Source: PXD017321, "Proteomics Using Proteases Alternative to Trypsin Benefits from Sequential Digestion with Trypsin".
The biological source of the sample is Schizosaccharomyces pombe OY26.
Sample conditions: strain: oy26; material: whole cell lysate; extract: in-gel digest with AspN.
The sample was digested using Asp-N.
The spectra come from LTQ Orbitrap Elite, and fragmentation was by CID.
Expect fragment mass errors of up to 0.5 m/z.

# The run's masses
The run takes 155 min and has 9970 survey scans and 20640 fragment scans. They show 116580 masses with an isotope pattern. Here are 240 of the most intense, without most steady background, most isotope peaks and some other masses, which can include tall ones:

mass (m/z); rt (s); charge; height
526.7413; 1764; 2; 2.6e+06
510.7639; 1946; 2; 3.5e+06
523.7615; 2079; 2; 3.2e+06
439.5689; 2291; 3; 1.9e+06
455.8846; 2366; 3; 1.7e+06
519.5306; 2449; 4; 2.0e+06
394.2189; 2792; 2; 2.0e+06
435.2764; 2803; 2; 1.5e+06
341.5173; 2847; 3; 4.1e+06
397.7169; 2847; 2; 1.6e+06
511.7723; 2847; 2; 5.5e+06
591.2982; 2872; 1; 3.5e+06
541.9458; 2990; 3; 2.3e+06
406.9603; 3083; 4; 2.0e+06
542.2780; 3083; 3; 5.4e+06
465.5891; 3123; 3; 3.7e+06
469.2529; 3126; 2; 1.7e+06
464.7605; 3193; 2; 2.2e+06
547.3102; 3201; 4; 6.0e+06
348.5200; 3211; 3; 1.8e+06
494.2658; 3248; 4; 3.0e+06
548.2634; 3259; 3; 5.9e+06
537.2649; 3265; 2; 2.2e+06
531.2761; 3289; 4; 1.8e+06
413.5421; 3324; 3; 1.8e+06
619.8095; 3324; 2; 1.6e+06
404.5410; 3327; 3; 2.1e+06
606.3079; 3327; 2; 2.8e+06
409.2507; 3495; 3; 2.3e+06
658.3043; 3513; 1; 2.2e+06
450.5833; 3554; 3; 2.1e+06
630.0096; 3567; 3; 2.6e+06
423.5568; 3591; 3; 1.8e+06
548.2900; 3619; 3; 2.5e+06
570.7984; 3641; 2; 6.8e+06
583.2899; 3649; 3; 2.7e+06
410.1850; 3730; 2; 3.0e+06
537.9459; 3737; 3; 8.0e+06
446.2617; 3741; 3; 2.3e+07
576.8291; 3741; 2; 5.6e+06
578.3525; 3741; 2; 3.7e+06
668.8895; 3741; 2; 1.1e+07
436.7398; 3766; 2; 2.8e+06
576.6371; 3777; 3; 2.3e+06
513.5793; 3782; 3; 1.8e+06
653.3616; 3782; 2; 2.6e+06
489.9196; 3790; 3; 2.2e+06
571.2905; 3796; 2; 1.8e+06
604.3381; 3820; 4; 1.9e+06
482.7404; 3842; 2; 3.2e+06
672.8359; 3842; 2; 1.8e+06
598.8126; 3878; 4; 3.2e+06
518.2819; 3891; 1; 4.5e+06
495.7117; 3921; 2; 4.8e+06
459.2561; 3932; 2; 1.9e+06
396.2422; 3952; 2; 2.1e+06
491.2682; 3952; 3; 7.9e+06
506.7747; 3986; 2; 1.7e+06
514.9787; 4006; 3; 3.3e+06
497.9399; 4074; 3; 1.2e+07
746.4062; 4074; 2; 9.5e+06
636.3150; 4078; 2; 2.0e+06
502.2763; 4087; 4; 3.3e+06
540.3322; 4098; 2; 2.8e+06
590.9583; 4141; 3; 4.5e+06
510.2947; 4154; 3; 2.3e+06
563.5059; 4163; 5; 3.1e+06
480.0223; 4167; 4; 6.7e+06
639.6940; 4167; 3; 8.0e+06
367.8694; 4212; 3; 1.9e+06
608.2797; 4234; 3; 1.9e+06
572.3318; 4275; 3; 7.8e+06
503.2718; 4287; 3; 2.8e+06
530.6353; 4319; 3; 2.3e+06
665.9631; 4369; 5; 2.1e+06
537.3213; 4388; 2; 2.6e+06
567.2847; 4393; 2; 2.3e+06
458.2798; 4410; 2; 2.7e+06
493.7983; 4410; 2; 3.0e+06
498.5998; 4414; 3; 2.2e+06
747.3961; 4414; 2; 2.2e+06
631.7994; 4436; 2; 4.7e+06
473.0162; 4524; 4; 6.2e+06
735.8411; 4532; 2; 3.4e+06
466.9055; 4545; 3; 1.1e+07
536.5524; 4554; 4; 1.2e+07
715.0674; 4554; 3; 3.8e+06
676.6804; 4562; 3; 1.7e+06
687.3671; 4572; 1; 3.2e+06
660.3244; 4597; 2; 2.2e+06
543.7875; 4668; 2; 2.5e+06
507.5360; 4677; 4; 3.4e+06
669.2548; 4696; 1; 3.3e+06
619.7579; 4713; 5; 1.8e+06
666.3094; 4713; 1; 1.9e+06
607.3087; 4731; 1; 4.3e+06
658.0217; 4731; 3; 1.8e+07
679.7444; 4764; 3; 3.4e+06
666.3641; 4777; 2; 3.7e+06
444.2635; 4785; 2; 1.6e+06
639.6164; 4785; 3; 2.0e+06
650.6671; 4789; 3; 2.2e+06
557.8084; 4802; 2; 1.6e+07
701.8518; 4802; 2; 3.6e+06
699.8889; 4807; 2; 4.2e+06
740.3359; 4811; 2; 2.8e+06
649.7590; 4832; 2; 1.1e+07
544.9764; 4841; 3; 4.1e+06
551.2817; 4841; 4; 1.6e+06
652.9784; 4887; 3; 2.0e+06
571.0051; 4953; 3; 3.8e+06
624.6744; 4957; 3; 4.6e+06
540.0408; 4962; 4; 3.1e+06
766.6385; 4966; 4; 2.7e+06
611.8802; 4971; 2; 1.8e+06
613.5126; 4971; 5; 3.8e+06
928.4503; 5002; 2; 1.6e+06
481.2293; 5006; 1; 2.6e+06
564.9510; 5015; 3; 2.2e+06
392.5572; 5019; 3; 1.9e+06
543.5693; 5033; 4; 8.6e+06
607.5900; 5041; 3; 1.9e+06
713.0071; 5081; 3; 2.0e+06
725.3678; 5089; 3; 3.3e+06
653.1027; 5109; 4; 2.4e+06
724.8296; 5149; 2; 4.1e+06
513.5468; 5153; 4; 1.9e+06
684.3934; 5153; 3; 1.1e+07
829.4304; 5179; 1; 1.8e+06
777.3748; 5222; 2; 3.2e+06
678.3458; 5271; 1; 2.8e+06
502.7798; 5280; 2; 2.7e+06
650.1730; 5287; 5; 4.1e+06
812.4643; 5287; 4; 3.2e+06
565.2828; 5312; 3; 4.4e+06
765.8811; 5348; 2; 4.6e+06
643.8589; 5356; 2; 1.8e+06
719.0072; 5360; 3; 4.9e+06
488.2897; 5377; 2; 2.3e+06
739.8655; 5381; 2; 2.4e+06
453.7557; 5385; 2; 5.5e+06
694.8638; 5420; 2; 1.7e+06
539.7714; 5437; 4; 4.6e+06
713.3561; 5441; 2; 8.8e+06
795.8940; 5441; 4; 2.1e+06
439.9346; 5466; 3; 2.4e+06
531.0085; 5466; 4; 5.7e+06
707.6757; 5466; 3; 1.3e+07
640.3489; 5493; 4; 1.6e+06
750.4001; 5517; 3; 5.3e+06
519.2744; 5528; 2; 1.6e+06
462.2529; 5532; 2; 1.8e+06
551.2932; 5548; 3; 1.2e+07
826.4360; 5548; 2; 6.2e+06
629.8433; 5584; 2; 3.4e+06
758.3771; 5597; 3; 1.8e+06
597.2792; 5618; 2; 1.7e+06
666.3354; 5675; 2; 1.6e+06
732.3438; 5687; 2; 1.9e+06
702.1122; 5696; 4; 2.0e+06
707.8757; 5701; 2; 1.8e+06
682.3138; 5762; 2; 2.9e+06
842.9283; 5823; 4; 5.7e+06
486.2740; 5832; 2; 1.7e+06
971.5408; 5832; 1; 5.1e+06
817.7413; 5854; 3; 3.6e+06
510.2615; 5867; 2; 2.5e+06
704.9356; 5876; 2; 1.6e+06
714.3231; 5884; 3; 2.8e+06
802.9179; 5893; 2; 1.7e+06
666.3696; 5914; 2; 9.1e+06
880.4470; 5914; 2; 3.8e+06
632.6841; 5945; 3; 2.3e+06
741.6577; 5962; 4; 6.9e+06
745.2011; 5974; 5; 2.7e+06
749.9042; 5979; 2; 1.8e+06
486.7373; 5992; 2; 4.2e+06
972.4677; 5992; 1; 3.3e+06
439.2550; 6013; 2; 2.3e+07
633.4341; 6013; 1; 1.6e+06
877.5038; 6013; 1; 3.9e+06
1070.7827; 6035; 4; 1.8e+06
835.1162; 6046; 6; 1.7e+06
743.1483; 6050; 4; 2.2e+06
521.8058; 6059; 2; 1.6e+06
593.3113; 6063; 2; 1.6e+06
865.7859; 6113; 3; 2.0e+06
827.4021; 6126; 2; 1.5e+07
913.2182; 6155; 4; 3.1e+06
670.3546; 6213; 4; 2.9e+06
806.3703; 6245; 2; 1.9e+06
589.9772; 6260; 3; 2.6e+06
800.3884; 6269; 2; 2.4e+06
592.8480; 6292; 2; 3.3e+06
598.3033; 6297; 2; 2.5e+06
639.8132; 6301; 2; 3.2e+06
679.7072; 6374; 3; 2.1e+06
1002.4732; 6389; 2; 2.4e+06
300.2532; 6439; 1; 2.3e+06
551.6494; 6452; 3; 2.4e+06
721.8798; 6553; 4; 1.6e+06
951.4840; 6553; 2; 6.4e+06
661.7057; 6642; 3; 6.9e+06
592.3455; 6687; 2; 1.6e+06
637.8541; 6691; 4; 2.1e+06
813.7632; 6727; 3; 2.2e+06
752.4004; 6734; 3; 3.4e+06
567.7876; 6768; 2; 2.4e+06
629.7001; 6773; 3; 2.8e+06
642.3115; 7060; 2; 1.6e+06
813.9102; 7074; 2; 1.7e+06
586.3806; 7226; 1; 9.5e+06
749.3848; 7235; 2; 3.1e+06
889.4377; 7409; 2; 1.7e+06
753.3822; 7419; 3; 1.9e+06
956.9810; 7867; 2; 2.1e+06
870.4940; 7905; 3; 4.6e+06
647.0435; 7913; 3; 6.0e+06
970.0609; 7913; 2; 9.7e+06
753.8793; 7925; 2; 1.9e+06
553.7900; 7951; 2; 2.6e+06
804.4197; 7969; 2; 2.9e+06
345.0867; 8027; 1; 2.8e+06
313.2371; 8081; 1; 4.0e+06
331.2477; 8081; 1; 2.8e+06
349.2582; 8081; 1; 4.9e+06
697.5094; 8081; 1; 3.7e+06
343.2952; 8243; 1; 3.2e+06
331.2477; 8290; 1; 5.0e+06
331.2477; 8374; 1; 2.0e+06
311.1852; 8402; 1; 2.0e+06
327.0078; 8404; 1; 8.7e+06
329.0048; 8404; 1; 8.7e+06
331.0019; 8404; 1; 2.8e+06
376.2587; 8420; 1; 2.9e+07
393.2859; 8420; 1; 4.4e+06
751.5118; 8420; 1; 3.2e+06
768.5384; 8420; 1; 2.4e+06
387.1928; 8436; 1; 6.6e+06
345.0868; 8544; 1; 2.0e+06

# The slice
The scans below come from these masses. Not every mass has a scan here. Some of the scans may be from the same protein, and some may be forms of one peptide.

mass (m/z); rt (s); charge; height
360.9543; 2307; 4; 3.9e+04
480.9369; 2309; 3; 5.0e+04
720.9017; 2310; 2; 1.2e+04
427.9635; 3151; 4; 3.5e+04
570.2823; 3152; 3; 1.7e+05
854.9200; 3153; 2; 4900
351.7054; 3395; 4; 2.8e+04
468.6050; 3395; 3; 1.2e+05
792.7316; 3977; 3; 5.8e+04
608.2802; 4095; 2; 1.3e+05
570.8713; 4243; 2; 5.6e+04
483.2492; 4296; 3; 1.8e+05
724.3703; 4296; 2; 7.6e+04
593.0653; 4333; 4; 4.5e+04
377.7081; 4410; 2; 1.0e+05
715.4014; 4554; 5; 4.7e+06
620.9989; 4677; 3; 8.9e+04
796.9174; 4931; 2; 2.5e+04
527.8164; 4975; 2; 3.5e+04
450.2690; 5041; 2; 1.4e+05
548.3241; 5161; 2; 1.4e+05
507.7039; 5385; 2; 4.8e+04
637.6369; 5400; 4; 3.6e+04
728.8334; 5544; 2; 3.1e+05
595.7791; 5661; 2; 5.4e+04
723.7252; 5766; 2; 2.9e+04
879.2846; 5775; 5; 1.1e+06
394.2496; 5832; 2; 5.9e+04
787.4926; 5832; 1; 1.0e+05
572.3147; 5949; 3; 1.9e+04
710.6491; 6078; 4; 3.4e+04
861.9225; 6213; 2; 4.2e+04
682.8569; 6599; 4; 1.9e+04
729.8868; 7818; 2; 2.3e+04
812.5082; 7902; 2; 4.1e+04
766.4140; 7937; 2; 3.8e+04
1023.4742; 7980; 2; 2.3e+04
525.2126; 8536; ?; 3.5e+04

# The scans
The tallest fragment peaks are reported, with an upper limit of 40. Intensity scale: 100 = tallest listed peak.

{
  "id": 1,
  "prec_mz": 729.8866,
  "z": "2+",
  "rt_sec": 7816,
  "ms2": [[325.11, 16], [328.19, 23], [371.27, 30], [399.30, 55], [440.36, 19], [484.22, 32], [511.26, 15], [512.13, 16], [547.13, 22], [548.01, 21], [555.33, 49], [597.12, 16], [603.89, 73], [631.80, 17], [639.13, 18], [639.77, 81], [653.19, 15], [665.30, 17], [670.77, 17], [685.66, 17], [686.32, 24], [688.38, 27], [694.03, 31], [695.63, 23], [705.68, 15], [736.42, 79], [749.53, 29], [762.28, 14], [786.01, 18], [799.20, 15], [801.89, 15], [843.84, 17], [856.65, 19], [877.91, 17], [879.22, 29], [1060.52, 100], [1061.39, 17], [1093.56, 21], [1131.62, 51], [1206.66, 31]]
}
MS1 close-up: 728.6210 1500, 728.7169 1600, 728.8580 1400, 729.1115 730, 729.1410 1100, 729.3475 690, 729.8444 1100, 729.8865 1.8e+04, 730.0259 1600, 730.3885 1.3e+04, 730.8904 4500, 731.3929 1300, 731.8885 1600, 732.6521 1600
Fragment ions: b3 328.19, a4 371.27, b4 399.30, y7 736.42, y10 1060.52, y10 iso1 1061.39, b11 1093.56, y11 1131.62, b12 1206.66
Shortlist:
1. DLVAPNLPAMALAY: 0.90
From: Alpha-mannosidase (ams1, Q9UT61)

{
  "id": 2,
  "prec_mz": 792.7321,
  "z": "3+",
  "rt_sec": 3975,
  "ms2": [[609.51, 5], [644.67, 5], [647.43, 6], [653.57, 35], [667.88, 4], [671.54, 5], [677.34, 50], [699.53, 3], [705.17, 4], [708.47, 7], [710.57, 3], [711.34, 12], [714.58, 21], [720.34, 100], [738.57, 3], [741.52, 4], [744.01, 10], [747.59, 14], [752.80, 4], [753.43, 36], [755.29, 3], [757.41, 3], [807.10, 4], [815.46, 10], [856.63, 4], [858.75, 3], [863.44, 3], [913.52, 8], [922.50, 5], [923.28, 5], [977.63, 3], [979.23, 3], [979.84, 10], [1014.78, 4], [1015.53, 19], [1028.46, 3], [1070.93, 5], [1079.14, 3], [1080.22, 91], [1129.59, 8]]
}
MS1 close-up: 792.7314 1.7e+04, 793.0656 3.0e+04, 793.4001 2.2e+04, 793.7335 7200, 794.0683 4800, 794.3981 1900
Fragment ions: b6 647.43, b18^3 653.57, b19^3 677.34, b20^3 720.34, b13^2 744.01, b21^3 753.43, b17-H2O^2 913.52, b17^2 922.50, b18^2 979.84
Shortlist:
1. DSTELTAKLRAYHAASQNAEVT: 0.40
From: T-complex protein 1 subunit alpha (cct1, O94501), if the peptide is right

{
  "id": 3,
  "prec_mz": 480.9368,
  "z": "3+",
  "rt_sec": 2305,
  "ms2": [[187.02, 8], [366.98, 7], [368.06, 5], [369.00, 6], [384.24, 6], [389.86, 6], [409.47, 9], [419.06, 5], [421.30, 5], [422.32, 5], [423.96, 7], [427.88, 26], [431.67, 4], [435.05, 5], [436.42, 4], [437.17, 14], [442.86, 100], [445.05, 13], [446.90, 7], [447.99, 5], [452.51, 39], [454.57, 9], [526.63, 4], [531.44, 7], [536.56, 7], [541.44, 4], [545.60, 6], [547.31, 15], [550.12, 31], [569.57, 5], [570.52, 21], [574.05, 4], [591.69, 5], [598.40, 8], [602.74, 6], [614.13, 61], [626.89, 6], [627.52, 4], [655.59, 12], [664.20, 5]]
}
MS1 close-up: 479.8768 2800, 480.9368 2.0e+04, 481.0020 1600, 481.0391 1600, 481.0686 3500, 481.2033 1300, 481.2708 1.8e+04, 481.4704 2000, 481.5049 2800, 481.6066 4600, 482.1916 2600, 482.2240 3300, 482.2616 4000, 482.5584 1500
Fragment ions: a2 187.02, y11^3 442.86, y9^2 550.12, y10^2 614.13, b10^2 626.89, b11^2 655.59
Shortlist:
1. DVKKRGYKNYGL: 0.99
From: T-complex protein 1 subunit alpha (cct1, O94501)

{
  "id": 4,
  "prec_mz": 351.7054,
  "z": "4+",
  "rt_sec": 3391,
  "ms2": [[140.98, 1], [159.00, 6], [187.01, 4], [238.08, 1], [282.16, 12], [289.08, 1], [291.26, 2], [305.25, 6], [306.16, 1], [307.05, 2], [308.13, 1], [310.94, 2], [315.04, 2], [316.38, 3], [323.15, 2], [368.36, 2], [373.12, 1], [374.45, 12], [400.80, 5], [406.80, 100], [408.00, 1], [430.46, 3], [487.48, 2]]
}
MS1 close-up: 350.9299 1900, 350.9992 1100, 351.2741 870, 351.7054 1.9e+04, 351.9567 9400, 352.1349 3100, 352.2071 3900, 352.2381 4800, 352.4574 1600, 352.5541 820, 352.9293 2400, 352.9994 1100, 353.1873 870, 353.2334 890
Fragment ions: a2 159.00, b2 187.01, y6^2 316.38, y10^3 374.45, y11^3 406.80, y12^3 430.46
Shortlist:
1. DAPFTKIATGKVR: 0.99
From: Phosphoribosylaminoimidazole-succinocarboxamide synthase (ade7, Q9UUB4)

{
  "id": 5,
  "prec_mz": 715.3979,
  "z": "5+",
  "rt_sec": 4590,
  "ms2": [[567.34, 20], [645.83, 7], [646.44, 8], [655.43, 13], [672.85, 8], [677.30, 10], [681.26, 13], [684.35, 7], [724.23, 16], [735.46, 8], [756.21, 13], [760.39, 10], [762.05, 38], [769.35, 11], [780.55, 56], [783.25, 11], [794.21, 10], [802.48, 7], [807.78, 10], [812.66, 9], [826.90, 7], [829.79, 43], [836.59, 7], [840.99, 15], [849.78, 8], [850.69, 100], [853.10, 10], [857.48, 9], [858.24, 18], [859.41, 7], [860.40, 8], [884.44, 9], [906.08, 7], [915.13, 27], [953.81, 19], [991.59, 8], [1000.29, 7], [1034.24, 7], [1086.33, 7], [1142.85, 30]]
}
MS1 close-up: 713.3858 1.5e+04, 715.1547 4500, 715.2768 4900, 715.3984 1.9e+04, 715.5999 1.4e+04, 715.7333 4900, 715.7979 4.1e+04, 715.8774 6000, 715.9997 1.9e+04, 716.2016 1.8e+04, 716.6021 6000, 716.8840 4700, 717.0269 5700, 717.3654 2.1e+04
Fragment ions: y11^2 645.83, y5 655.43, b17^3 681.26, b18^3 724.23, b19^3 762.05, y19^3 769.35, y6 783.25, b20^3 794.21, y7 884.44
Shortlist:
1. DVLKPHVQTHLITSRWEELPPVITKHEELK: 0.90
From: Phosphoribosylaminoimidazole-succinocarboxamide synthase (ade7, Q9UUB4)

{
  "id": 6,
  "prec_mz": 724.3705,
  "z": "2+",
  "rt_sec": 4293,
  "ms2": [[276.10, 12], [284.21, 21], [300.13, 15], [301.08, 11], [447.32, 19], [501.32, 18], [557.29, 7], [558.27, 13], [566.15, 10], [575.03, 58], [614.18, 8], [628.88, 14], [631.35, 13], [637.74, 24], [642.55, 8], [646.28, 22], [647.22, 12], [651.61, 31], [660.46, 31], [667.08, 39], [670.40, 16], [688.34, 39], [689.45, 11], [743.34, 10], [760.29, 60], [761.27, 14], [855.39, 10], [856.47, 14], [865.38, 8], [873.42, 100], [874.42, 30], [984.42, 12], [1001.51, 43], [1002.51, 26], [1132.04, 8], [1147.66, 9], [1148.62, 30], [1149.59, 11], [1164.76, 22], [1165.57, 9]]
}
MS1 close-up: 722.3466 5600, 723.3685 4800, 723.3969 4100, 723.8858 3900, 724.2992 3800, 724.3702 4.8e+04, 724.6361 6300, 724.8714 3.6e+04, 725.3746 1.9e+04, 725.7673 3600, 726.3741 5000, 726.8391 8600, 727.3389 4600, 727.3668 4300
Fragment ions: y2 284.21, b3 300.13, y3 or b4 447.32, y8^2 or b9^2 501.32, b5-NH3 558.27, y9^2 575.03, y10^2 631.35, y5 646.28, y5 iso1 647.22, b11^2 651.61, y11^2 667.08, b6-H2O 670.40, b6 688.34, b6 iso1 689.45, y6-NH3 743.34, y6 760.29, y6 iso1 761.27, b8-H2O or y7-H2O 855.39, b8-NH3 856.47, y7 873.42, y7 iso1 874.42, b9-NH3 or y8-NH3 984.42, y8 1001.51, y8 iso1 1002.51, y9 1148.62, y9 iso1 1149.59
Shortlist:
1. DAIFKLNAQYHQ: 0.99
From: Aspartate aminotransferase, cytoplasmic (aat2, O42652)

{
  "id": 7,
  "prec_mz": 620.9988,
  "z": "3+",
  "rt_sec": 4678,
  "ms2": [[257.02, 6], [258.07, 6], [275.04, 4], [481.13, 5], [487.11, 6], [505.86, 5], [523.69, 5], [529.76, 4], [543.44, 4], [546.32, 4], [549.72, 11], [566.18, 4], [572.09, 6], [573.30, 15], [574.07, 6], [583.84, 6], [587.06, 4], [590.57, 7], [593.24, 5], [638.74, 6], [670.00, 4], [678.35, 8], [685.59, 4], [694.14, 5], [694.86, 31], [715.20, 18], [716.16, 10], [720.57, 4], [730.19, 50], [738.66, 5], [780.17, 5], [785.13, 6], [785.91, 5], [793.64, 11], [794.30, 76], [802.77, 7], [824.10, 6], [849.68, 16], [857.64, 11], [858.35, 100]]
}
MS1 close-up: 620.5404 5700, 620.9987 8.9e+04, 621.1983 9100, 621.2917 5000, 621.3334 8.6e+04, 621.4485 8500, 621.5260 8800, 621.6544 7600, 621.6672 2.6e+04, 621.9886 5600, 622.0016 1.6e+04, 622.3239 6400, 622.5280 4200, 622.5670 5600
Fragment ions: y2 275.04, b4 481.13, y15^3 549.72, b11^2 573.30, b13^2 694.86, b14^2 730.19, b15^2 794.30, y15^2 824.10, b16^2 858.35
Shortlist:
1. DVEHPAGKVLVELAQQQ: 0.99
From: T-complex protein 1 subunit alpha (cct1, O94501)

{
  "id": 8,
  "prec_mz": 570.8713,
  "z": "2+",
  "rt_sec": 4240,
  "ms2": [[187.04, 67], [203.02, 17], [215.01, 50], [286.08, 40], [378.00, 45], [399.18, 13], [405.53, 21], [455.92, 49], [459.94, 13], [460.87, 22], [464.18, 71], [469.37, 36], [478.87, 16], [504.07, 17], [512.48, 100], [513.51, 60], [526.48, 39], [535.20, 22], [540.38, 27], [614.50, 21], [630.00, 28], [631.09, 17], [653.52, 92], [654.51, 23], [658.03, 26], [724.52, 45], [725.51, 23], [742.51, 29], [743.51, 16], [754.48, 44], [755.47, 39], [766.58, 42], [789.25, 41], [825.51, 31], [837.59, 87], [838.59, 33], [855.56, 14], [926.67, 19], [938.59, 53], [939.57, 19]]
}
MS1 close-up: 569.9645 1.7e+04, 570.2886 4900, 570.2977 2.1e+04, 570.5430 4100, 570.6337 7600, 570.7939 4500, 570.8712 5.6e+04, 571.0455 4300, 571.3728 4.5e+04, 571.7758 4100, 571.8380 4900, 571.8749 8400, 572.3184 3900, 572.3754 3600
Fragment ions: a2 187.04, y2 203.02, b2 215.01, b3 286.08, b4 399.18, b10^2 526.48, y6 614.50, y7 742.51, y7 iso1 743.51, b8 825.51, y8 855.56, y9 926.67, b9 938.59, b9 iso1 939.57
Shortlist:
1. DVALKKGIIIA: 0.99
From: Phosphoribosylaminoimidazole-succinocarboxamide synthase (ade7, Q9UUB4)

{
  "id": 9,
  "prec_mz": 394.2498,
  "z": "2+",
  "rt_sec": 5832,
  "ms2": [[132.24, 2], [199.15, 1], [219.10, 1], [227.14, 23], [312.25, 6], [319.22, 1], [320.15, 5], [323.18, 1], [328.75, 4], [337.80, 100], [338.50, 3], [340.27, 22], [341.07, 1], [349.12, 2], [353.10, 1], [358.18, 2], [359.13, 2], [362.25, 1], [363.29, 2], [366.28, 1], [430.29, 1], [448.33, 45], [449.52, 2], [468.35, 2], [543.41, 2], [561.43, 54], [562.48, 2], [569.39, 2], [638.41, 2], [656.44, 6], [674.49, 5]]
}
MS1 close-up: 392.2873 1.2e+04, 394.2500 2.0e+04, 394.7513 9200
Fragment ions: b2 227.14, a3 312.25, y3 320.15, y6^2 337.80, b3 340.27, y4 448.33, y4 iso1 449.52, y5-H2O 543.41, y5 561.43, y5 iso1 562.48, b6-H2O 638.41, y6 674.49
Shortlist:
1. (+42.01)-ALLKTSL: 0.95
From: Phosphoribosylaminoimidazole-succinocarboxamide synthase (ade7, Q9UUB4)

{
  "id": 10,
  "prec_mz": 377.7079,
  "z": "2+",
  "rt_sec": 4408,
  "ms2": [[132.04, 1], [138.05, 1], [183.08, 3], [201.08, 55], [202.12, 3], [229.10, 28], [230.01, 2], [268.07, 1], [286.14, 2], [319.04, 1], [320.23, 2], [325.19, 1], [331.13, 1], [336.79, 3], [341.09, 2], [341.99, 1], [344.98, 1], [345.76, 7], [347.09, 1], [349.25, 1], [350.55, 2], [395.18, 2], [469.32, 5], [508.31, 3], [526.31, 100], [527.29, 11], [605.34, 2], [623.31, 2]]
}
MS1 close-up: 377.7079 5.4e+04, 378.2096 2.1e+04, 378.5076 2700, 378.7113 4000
Fragment ions: a2 201.08, b2 229.10, y4 469.32, y5-H2O 508.31, y5 526.31, y5 iso1 527.29, b6-H2O 605.34
Shortlist:
1. DLGSHLI: 0.98
From: Uncharacterized oxidoreductase C26H5.09c (SPAC26H5.09c, O13991) (or a close relative)

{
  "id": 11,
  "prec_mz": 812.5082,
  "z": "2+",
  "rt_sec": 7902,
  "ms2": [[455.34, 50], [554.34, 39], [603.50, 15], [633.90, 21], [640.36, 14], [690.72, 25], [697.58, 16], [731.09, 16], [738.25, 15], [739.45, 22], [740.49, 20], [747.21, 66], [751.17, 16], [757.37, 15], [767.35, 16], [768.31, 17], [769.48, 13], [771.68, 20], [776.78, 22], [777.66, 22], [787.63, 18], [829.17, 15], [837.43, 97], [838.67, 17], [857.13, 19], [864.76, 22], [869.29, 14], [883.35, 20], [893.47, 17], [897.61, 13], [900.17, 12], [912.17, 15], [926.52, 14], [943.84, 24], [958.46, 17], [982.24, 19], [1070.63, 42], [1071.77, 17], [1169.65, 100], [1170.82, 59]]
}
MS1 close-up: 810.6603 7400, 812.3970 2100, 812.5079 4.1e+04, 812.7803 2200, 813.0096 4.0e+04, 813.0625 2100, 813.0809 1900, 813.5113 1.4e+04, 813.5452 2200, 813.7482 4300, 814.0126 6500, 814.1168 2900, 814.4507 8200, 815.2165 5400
Fragment ions: y4 455.34, y5 554.34, b12^2 633.90, b6 640.36, y7 740.49, b14^2 747.21, y8 837.43, b10 1070.63, b10 iso1 1071.77, b11 1169.65, b11 iso1 1170.82
Shortlist:
1. DVAIKLFPSVVPLLI: 0.99
From: Protein kinase domain-containing protein ppk3 (ppk3, O13733)

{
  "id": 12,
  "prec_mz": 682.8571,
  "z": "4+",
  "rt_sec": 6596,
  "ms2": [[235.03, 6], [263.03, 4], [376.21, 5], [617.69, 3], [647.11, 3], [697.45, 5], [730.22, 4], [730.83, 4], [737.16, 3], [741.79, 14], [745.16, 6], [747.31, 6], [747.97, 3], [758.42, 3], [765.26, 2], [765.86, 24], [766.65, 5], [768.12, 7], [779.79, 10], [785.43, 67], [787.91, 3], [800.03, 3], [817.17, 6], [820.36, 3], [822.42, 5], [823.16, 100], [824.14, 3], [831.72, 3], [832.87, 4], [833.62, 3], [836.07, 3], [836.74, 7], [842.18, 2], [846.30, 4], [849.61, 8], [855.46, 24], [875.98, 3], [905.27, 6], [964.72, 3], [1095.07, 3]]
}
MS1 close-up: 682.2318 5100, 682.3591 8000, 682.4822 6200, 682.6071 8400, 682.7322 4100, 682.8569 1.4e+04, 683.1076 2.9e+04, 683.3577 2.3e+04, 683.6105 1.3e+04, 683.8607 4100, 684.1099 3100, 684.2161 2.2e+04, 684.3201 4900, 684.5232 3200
Fragment ions: a2 235.03, b2 263.03, b3 376.21, y19^3 741.79, b14^2 779.79, y20^3 785.43, y21^3 823.16, b22^3 855.46, y15^2 905.27
Shortlist:
1. DFIMENGIPEKGKVLTKISEFWF: 0.90
From: Phosphoribosylaminoimidazole-succinocarboxamide synthase (ade7, Q9UUB4)

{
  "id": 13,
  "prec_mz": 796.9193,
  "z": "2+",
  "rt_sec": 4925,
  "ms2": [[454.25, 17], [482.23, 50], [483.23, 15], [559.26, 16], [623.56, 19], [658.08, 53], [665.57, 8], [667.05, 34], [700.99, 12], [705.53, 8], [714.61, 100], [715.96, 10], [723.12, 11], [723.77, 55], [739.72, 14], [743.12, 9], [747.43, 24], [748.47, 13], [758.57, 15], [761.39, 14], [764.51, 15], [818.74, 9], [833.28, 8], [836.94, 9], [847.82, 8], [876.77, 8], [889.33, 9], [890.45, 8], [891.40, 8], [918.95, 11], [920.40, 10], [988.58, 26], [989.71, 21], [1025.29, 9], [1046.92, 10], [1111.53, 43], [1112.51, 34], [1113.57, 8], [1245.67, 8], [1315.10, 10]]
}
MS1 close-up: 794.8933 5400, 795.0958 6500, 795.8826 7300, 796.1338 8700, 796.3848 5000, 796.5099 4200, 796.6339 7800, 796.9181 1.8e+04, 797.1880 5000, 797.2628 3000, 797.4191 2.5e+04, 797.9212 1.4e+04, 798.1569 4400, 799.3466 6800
Fragment ions: a4 454.25, b4 482.23, b4 iso1 483.23, b12^2 623.56, b13^2 667.05, b14^2 723.77, y14^2 739.72, a7 747.43, b8 889.33, b9 988.58, b9 iso1 989.71, y11 1111.53, y11 iso1 1112.51, b12 1245.67
Shortlist:
1. DRPIPPVNVGAESIE: 0.99
From: DNA-directed RNA polymerase I subunit rpa49 (rpa49, O14086)

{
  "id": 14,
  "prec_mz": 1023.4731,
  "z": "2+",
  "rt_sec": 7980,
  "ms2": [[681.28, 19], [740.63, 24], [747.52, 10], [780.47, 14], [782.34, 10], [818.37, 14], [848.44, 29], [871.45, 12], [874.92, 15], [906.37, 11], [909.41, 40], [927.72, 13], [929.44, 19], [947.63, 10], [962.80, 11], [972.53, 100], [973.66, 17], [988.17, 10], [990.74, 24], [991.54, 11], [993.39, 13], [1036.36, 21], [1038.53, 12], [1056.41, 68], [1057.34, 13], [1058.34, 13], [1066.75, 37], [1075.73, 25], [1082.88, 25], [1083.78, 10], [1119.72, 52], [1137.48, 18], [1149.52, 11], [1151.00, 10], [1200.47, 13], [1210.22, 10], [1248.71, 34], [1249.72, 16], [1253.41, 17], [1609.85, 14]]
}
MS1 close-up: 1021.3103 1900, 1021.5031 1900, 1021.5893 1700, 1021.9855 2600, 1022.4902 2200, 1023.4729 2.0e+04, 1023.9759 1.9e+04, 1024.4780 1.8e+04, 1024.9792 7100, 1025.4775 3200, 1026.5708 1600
Fragment ions: b5 681.28, b6 780.47, b7 909.41, y9 990.74, y9 iso1 991.54, b8-H2O 1038.53, b8 1056.41, b8 iso1 1057.34, y10 1137.48, b13 1609.85
Shortlist:
1. DLYEC(+57.02)VEFPDDLLFVAT: 0.90
From: Phosphoribosylaminoimidazole-succinocarboxamide synthase (ade7, Q9UUB4)

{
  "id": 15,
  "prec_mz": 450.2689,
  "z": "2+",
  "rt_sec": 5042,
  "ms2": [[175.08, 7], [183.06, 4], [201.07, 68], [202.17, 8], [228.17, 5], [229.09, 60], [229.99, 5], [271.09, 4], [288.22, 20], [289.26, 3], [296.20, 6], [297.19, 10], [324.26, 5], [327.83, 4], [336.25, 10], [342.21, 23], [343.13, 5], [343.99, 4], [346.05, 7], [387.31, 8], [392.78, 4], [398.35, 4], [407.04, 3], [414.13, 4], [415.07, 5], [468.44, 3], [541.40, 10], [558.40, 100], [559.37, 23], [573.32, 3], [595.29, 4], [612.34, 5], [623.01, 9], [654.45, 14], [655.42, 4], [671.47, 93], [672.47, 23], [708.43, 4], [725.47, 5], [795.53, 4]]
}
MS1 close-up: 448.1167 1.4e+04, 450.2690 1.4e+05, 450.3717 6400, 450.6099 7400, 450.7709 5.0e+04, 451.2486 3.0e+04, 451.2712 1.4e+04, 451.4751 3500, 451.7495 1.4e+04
Fragment ions: y1 175.08, a2 201.07, b2 229.09, y2 288.22, b3-H2O 324.26, y6^2 336.25, b3 342.21, y3 387.31, y7^2 392.78, y5-NH3 541.40, y5 558.40, y5 iso1 559.37, b6-NH3 595.29, b6 612.34, y6-NH3 654.45, y6-NH3 iso1 655.42, y6 671.47, y6 iso1 672.47, b7-NH3 708.43, b7 725.47
Shortlist:
1. DLLNGVIR: 0.99
From: T-complex protein 1 subunit alpha (cct1, O94501)

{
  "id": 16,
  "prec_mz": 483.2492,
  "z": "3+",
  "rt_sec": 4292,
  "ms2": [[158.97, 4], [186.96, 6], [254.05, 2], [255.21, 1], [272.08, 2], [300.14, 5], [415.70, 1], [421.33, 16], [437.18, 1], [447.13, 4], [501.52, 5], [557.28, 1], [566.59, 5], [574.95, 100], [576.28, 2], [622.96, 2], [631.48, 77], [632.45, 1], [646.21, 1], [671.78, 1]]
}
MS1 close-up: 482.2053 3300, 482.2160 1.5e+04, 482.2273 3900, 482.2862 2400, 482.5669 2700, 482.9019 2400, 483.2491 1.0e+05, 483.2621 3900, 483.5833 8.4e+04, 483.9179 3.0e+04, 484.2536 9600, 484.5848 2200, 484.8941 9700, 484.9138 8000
Same neutral mass as scan 6, in a different charge state and at about the same time. Recurring here: scan 6's b3, y5, y9^2 and y10^2.
Fragment ions: a2 158.97, b2 186.96, b3 300.14, y10^3 421.33, y9^2 574.95, y10^2 631.48, y5 646.21
Shortlist:
1. DAIFKLNAQYHQ: 0.99
From: Aspartate aminotransferase, cytoplasmic (aat2, O42652)

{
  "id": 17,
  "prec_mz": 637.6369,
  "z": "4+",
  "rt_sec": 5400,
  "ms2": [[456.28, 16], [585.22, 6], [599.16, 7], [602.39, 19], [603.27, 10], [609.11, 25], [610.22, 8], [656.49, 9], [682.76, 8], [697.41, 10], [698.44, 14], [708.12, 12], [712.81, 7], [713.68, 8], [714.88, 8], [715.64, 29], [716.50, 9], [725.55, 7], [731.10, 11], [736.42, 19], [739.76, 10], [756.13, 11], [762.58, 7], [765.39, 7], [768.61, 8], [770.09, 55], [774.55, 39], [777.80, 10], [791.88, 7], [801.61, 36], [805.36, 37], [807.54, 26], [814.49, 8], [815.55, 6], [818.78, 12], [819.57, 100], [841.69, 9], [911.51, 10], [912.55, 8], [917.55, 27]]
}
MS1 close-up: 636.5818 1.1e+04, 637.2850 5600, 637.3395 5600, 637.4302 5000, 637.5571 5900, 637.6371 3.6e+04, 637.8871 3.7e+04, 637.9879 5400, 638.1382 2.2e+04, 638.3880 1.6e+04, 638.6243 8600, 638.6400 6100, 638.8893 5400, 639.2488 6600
Fragment ions: y8^2 456.28, y5 602.39, y6-H2O or a7 697.41, y6-NH3 698.44, y19^3 712.81, y6 715.64, y6 iso1 716.50, b7 725.55, y20^3 736.42, b20^3 739.76, b22^3 801.61, y7 814.49, y8 911.51, b9-H2O or b17^2 917.55
Shortlist:
1. DILAGRVIPLRLGYVPVINRGQK: 0.90
From: Vacuolar protein sorting-associated protein 1 (vps1, Q9URZ5)

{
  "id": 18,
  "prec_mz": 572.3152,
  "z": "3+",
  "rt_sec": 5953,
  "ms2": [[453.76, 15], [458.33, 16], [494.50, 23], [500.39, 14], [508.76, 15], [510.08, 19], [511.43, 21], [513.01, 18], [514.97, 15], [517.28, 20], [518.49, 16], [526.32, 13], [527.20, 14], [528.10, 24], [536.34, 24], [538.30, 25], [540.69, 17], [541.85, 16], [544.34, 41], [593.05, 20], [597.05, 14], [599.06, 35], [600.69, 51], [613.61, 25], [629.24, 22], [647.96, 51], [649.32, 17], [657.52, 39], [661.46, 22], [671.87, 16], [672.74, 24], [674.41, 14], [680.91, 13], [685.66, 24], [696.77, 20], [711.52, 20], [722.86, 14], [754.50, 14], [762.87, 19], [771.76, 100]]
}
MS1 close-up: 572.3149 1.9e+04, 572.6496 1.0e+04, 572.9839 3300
Fragment ions: y8^2 494.50, y10^2 600.69, b5 629.24, y5 661.46, y13^2 771.76
Shortlist:
1. (+42.01)-MDNLLVRGLTHKLY: 0.90
From: Protein VAC14 homolog (SPBC25H2.03, P87145)

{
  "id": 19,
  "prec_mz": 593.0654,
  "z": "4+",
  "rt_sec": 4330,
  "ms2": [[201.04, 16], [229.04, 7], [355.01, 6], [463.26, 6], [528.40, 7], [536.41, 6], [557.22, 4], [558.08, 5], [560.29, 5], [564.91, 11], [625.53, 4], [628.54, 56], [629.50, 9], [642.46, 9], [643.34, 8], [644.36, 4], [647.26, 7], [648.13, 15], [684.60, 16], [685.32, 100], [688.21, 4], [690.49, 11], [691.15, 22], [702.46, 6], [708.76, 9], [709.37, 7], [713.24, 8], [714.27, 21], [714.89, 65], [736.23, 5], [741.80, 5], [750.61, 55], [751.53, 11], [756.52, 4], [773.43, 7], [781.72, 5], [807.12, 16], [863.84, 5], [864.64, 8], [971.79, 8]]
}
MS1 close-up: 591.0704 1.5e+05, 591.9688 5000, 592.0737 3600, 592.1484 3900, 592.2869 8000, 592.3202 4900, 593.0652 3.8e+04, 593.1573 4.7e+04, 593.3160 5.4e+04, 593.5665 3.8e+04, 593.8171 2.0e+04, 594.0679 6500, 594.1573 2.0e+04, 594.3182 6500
Fragment ions: a2 201.04, b2 229.04, y8^2 528.40, b10^2 558.08, y10^2 628.54, y16^3 648.13, y11^2 685.32, y17^3 691.15, y18-H2O^3 or y18-NH3^3 708.76, y12^2 750.61, y13^2 807.12, y14^2 863.84, y16^2 971.79
Shortlist:
1. DLAKSKNLMLTVYQNRRFDG: 0.99
From: Uncharacterized oxidoreductase C26H5.09c (SPAC26H5.09c, O13991)

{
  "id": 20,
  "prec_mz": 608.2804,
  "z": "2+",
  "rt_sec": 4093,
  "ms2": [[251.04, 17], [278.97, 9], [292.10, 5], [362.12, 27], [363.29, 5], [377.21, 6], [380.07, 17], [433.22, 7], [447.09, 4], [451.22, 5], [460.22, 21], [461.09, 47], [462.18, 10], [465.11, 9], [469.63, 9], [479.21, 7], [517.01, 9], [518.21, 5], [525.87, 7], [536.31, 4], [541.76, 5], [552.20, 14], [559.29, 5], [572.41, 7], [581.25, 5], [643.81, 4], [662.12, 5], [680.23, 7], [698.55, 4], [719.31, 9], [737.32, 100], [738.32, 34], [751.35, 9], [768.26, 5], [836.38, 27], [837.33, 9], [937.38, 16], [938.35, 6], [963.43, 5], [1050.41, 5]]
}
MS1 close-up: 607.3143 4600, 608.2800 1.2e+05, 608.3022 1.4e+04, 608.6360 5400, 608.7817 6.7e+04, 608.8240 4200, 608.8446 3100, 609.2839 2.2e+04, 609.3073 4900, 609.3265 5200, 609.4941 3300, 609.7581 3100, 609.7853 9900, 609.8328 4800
Fragment ions: a2 251.04, b2 278.97, b3-H2O 362.12, b3-H2O iso1 363.29, b3 380.07, y4-H2O 447.09, a4 451.22, y9-H2O^2 460.22, b4-H2O 461.09, b4-H2O iso1 462.18, y4 465.11, y9^2 469.63, b4 479.21, b5 536.31, y10-H2O^2 541.76, y5 552.20, y6 680.23, y7-H2O 719.31, y7 737.32, y7 iso1 738.32, b7 751.35, y8 836.38, y8 iso1 837.33, y9 937.38, y9 iso1 938.35, b9 963.43, b10 1050.41
Shortlist:
1. DYTVGKSPDSF: 0.99
From: Phosphoribosylaminoimidazole-succinocarboxamide synthase (ade7, Q9UUB4)

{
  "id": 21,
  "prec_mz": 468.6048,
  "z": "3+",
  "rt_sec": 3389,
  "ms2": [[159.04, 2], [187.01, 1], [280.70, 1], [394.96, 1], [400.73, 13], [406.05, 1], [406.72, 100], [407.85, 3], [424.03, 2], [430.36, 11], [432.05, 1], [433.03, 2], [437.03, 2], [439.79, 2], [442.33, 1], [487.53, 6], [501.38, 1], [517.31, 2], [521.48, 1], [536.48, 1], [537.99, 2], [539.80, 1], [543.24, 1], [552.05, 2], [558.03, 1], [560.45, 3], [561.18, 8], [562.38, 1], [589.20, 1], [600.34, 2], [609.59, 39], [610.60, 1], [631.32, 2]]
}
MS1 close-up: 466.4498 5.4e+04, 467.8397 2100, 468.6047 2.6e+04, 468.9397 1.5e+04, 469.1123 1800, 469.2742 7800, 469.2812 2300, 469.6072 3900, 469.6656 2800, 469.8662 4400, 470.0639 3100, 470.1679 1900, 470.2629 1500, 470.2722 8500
Fragment ions: y11-H2O^3 400.73, y11^3 406.72, y12^3 430.36, y8^2 437.03, y9^2 487.53, y5 560.45, y10^2 561.18, y11^2 609.59
Shortlist:
1. DAPFTKIATGKVR: 0.99
From: Phosphoribosylaminoimidazole-succinocarboxamide synthase (ade7, Q9UUB4)

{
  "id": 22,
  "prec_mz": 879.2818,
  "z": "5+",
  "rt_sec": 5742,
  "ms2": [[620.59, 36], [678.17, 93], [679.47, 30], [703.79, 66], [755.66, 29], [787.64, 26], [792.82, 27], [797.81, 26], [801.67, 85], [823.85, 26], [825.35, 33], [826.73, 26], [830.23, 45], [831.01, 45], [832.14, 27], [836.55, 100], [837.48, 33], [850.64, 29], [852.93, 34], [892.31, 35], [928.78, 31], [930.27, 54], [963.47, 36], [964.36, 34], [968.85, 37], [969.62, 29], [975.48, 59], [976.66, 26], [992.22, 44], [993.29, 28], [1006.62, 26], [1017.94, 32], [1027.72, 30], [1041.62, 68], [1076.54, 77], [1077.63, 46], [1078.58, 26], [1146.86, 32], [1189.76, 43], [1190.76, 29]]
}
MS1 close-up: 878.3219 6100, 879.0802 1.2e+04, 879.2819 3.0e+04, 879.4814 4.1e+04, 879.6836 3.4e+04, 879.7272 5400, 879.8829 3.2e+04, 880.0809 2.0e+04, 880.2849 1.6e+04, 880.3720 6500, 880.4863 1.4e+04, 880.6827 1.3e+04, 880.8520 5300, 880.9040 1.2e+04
Fragment ions: y7 or b9 963.47, y26^3 968.85, y8 1076.54, y8 iso1 1077.63
Shortlist:
1. DEMGMGKTIQTIALLLSEPRGKPTLVVAPVVAIMQWKEEI: 0.60
From: ATP-dependent helicase rhp16 (rhp16, P79051), if the peptide is right

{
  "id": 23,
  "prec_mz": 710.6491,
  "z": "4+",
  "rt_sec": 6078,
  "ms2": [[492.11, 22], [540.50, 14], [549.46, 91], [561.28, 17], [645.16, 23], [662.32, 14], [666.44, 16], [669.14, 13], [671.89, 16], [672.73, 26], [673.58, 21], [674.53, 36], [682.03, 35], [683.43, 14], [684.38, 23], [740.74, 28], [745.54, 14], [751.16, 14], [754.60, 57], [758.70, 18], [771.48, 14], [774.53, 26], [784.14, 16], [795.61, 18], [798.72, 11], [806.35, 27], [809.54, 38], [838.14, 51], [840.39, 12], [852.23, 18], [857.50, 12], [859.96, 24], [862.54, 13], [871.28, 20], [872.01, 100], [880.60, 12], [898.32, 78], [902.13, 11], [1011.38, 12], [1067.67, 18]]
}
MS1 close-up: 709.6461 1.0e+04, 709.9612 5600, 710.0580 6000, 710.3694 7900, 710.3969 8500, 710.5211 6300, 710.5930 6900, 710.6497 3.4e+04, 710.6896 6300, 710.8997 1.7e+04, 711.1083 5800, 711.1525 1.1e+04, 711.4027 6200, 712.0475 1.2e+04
Fragment ions: b9^2 492.11, b10^2 549.46, b12^2 662.32, b13-H2O^2 682.03, b7 754.60, y14^2 758.70, y22^3 809.54
Shortlist:
1. DGLKLAREVDPEGLRTIGVLTKVDLM selected as M+1: 0.90
From: Vacuolar protein sorting-associated protein 1 (vps1, Q9URZ5)

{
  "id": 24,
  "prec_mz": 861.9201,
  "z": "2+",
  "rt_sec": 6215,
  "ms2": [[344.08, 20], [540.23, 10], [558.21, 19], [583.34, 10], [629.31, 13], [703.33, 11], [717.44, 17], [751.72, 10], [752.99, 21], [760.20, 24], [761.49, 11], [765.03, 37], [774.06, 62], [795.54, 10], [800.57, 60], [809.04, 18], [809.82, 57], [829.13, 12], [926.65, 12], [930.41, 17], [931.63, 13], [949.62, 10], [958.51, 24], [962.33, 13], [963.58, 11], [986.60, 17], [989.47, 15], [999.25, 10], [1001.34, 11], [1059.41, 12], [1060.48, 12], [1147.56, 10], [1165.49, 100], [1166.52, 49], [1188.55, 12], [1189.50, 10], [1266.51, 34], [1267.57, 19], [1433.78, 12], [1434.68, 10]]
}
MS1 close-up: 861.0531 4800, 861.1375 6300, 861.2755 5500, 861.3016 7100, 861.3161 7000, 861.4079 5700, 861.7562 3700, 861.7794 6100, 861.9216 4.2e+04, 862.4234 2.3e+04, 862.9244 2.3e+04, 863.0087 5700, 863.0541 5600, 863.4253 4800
Fragment ions: b3 344.08, b5-H2O 540.23, b5 558.21, y10^2 583.34, b12^2 717.44, b13^2 774.06, y14-H2O^2 795.54, b14^2 809.82, y10-H2O 1147.56, y10 1165.49, y10 iso1 1166.52, y11 1266.51, y11 iso1 1267.57
Shortlist:
1. DEVLTPDSSRFWLAS: 0.90
From: Phosphoribosylaminoimidazole-succinocarboxamide synthase (ade7, Q9UUB4)

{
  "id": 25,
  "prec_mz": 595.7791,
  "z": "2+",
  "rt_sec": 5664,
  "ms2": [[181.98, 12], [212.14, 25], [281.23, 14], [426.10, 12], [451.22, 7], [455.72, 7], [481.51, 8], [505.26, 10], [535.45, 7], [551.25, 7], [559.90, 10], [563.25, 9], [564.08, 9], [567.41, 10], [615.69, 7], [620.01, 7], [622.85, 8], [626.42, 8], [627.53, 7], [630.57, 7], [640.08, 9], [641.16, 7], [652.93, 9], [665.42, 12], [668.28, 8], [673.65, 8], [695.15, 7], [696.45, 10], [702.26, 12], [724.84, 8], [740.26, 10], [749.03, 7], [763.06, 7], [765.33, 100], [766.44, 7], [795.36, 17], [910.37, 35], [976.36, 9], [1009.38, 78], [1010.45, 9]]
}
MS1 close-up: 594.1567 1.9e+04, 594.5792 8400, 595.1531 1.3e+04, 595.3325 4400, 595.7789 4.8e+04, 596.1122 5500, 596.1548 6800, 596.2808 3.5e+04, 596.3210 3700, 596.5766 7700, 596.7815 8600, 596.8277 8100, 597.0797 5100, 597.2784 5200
Fragment ions: y1 181.98, y2 281.23, b4 426.10, y4 451.22, b5-H2O 505.26, b6-NH3 563.25, y6 668.28, b7 740.26, y7 765.33, y7 iso1 766.44, b9 910.37, y9 976.36, b10 1009.38, b10 iso1 1010.45
Shortlist:
1. DVPNPGC(+57.02)GLVY: 0.99
From: Uncharacterized oxidoreductase C26H5.09c (SPAC26H5.09c, O13991)

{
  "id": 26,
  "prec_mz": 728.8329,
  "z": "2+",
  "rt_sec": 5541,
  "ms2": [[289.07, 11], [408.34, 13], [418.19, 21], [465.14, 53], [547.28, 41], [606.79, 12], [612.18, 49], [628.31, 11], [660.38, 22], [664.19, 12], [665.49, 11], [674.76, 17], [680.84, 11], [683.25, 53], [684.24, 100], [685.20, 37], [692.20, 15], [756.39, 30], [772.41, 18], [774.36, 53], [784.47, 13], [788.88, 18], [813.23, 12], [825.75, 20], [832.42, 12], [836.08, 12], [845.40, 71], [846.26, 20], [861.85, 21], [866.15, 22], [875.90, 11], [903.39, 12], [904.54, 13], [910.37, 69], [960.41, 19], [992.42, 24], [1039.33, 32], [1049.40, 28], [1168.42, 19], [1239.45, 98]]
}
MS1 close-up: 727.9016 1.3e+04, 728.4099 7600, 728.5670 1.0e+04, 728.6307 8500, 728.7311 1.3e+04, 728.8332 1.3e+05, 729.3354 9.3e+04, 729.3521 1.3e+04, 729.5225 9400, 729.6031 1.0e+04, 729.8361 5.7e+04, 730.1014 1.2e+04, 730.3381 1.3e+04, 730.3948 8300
Fragment ions: y3 289.07, y4 418.19, b4 465.14, y5 547.28, y11^2 606.79, b5 612.18, y6 660.38, y12^2 664.19, b6 683.25, b12^2 684.24, y7-H2O 756.39, y7 774.36, y8 845.40, y8 iso1 846.26, b8 910.37, y9 992.42, b9 1039.33, y10 1049.40, b10 1168.42, b11 1239.45
Shortlist:
1. (+42.01)-SDYGFANIEEAKA: 0.99
From: Aspartate aminotransferase, cytoplasmic (aat2, O42652)

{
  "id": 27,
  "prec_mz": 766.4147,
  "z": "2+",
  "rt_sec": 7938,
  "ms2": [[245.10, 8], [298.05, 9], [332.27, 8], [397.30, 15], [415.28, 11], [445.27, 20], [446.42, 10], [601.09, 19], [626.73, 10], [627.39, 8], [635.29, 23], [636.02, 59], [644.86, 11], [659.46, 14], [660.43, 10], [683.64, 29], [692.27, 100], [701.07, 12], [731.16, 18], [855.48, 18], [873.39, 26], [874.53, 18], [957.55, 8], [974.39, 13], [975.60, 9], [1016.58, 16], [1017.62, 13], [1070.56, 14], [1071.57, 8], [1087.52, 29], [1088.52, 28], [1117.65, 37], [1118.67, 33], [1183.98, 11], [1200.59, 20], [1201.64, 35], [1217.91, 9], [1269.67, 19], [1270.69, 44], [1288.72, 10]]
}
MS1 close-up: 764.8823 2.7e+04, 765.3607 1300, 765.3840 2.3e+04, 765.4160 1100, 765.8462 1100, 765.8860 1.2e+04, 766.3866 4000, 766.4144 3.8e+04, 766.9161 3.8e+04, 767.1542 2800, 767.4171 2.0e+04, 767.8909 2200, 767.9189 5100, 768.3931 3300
Fragment ions: y2 245.10, b3-H2O 298.05, y3 332.27, b4-H2O 397.30, b4 415.28, y4 445.27, y6 659.46, b9 873.39, b9 iso1 874.53, b10 974.39, y10 1016.58, y10 iso1 1017.62, b11-NH3 1070.56, b11-NH3 iso1 1071.57, b11 1087.52, y11 1117.65, y11 iso1 1118.67, b12 1200.59, b13-H2O 1269.67, b13-NH3 1270.69
Shortlist:
1. DVTVTNDGATILSLL: 0.99
From: T-complex protein 1 subunit alpha (cct1, O94501)

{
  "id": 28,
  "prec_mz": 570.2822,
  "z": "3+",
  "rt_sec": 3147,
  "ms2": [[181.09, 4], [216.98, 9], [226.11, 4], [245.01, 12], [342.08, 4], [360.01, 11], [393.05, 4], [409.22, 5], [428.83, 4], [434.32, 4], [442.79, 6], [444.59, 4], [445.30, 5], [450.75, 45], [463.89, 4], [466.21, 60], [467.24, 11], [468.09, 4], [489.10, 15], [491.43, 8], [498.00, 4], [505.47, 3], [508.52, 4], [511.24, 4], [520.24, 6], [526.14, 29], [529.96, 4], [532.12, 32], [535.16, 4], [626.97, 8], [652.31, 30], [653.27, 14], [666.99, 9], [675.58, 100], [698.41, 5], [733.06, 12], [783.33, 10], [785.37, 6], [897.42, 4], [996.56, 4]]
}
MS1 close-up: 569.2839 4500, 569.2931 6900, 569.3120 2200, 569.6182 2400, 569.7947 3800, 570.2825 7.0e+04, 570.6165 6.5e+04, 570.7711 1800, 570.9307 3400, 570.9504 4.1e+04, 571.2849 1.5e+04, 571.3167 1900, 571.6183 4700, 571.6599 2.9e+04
Fragment ions: a2 216.98, b2 245.01, b3-H2O 342.08, b3 360.01, y3 409.22, y12^3 450.75, b8^2 463.89, y4 466.21, y4 iso1 467.24, y13^3 489.10, b9-H2O^2 520.24, y14^3 532.12, y11^2 626.97, y6 652.31, y6 iso1 653.27, y12^2 675.58, y13^2 733.06, y7 783.33, y8 897.42, y9 996.56
Shortlist:
1. DEDPKKVNMSVGAYR: 0.99
From: Aspartate aminotransferase, cytoplasmic (aat2, O42652)

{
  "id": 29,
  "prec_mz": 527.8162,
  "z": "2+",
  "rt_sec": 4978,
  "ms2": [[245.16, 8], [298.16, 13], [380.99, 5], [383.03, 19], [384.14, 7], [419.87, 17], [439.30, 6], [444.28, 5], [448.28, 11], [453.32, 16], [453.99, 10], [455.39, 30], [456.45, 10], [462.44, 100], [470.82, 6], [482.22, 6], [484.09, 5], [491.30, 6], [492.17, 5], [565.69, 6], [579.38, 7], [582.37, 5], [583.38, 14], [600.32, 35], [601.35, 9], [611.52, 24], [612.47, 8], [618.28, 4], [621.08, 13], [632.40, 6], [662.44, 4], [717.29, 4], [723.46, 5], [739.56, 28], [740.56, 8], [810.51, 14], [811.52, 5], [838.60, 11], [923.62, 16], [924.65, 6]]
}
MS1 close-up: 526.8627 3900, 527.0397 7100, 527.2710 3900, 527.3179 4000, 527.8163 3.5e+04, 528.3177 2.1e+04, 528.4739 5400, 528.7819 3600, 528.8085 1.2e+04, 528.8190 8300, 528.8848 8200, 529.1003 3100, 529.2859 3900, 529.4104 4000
Fragment ions: y2 245.16, b3-H2O 298.16, y7^2 419.87, b4 444.28, y4 455.39, y4 iso1 456.45, b8^2 462.44, b5-H2O 582.37, b5-NH3 583.38, b5 600.32, b5 iso1 601.35, y5 611.52, y5 iso1 612.47, y6 739.56, y6 iso1 740.56, b7 810.51, b7 iso1 811.52, y7 838.60, b8 923.62, b8 iso1 924.65
Shortlist:
1. DTVQRPLLL: 0.99
From: ATP-dependent RNA helicase dbp9 (dbp9, O60080)

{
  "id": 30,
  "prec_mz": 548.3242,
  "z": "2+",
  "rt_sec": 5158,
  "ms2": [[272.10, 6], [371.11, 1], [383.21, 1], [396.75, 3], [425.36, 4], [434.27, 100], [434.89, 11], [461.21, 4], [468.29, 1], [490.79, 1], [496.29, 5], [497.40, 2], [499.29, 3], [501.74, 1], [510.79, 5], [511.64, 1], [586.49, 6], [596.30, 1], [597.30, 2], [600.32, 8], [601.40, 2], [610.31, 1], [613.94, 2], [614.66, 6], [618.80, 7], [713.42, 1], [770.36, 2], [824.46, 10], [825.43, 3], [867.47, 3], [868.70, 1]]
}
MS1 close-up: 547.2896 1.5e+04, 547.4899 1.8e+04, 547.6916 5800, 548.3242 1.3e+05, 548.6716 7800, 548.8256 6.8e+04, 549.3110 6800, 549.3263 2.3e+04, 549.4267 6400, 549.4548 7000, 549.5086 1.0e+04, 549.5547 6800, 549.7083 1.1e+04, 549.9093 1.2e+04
Fragment ions: y3 272.10, b4 383.21, y9-H2O^2 425.36, y9^2 434.27, b9^2 461.21, b5 496.29, b5 iso1 497.40, y5 499.29, b10^2 510.79, b6 597.30, y6 600.32, y6 iso1 601.40, b8 824.46, b8 iso1 825.43, y9 867.47
Shortlist:
1. DLPGLTKVPVG: 0.99
From: Vacuolar protein sorting-associated protein 1 (vps1, Q9URZ5)

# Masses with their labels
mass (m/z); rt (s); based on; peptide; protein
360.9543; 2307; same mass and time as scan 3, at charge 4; DVKKRGYKNYGL; cct1
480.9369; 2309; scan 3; DVKKRGYKNYGL; cct1
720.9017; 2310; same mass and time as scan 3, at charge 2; DVKKRGYKNYGL; cct1
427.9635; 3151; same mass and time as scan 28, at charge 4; DEDPKKVNMSVGAYR; aat2
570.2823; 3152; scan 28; DEDPKKVNMSVGAYR; aat2
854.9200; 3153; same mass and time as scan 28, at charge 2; DEDPKKVNMSVGAYR; aat2
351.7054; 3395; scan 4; DAPFTKIATGKVR; ade7
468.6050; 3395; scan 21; DAPFTKIATGKVR; ade7
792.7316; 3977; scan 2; DSTELTAKLRAYHAASQNAEVT (only a guess); cct1, if the peptide is right
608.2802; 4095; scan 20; DYTVGKSPDSF; ade7
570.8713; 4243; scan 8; DVALKKGIIIA; ade7
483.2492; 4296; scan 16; DAIFKLNAQYHQ; aat2
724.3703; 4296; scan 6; DAIFKLNAQYHQ; aat2
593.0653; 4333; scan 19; DLAKSKNLMLTVYQNRRFDG; SPAC26H5.09c
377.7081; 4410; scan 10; DLGSHLI; SPAC26H5.09c (or a close relative)
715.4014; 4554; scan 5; DVLKPHVQTHLITSRWEELPPVITKHEELK; ade7
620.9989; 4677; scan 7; DVEHPAGKVLVELAQQQ; cct1
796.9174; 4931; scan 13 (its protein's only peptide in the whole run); DRPIPPVNVGAESIE; rpa49 (rests on one peptide)
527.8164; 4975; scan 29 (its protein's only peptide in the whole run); DTVQRPLLL; dbp9 (rests on one peptide)
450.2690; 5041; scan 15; DLLNGVIR; cct1
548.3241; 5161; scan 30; DLPGLTKVPVG; vps1
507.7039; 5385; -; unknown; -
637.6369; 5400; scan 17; DILAGRVIPLRLGYVPVINRGQK; vps1
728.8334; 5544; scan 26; (+42.01)-SDYGFANIEEAKA; aat2
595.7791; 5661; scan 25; DVPNPGC(+57.02)GLVY; SPAC26H5.09c
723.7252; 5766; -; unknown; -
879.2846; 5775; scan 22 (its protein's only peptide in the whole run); DEMGMGKTIQTIALLLSEPRGKPTLVVAPVVAIMQWKEEI (uncertain); rhp16, if the peptide is right (rests on one peptide)
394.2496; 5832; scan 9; (+42.01)-ALLKTSL; ade7
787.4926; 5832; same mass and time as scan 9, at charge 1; (+42.01)-ALLKTSL; ade7
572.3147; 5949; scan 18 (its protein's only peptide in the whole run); (+42.01)-MDNLLVRGLTHKLY; SPBC25H2.03 (rests on one peptide)
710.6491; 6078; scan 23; DGLKLAREVDPEGLRTIGVLTKVDLM selected as M+1; vps1
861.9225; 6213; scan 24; DEVLTPDSSRFWLAS; ade7
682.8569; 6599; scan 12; DFIMENGIPEKGKVLTKISEFWF; ade7
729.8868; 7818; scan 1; DLVAPNLPAMALAY; ams1
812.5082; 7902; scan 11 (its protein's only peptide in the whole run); DVAIKLFPSVVPLLI; ppk3 (rests on one peptide)
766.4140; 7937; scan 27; DVTVTNDGATILSLL; cct1
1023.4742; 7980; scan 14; DLYEC(+57.02)VEFPDDLLFVAT; ade7
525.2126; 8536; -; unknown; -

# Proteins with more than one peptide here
- Scans 3, 7, 15 and 27: 4 peptides of T-complex protein 1 subunit alpha (cct1, O94501). These scans cover residues 56-87 and 486-505 of its 556 residues. Scan 2 may belong here too.
- Scans 4, 5, 8, 9, 12, 14, 20, 21 and 24: 8 peptides of Phosphoribosylaminoimidazole-succinocarboxamide synthase (ade7, Q9UUB4). These scans cover residues 2-38, 45-97, 197-207 and 226-251 of its 299 residues.
- Scans 6, 16, 26 and 28: 3 peptides of Aspartate aminotransferase, cytoplasmic (aat2, O42652). These scans cover residues 2-41 of its 409 residues.
- Scans 10, 19 and 25: 3 peptides of Uncharacterized oxidoreductase C26H5.09c (SPAC26H5.09c, O13991). These scans cover residues 113-132 and 169-186 of its 369 residues. 1 of the peptides could also come from a close relative.
- Scans 17, 23 and 30: 3 peptides of Vacuolar protein sorting-associated protein 1 (vps1, Q9URZ5). These scans cover residues 153-163, 202-227 and 235-257 of its 678 residues.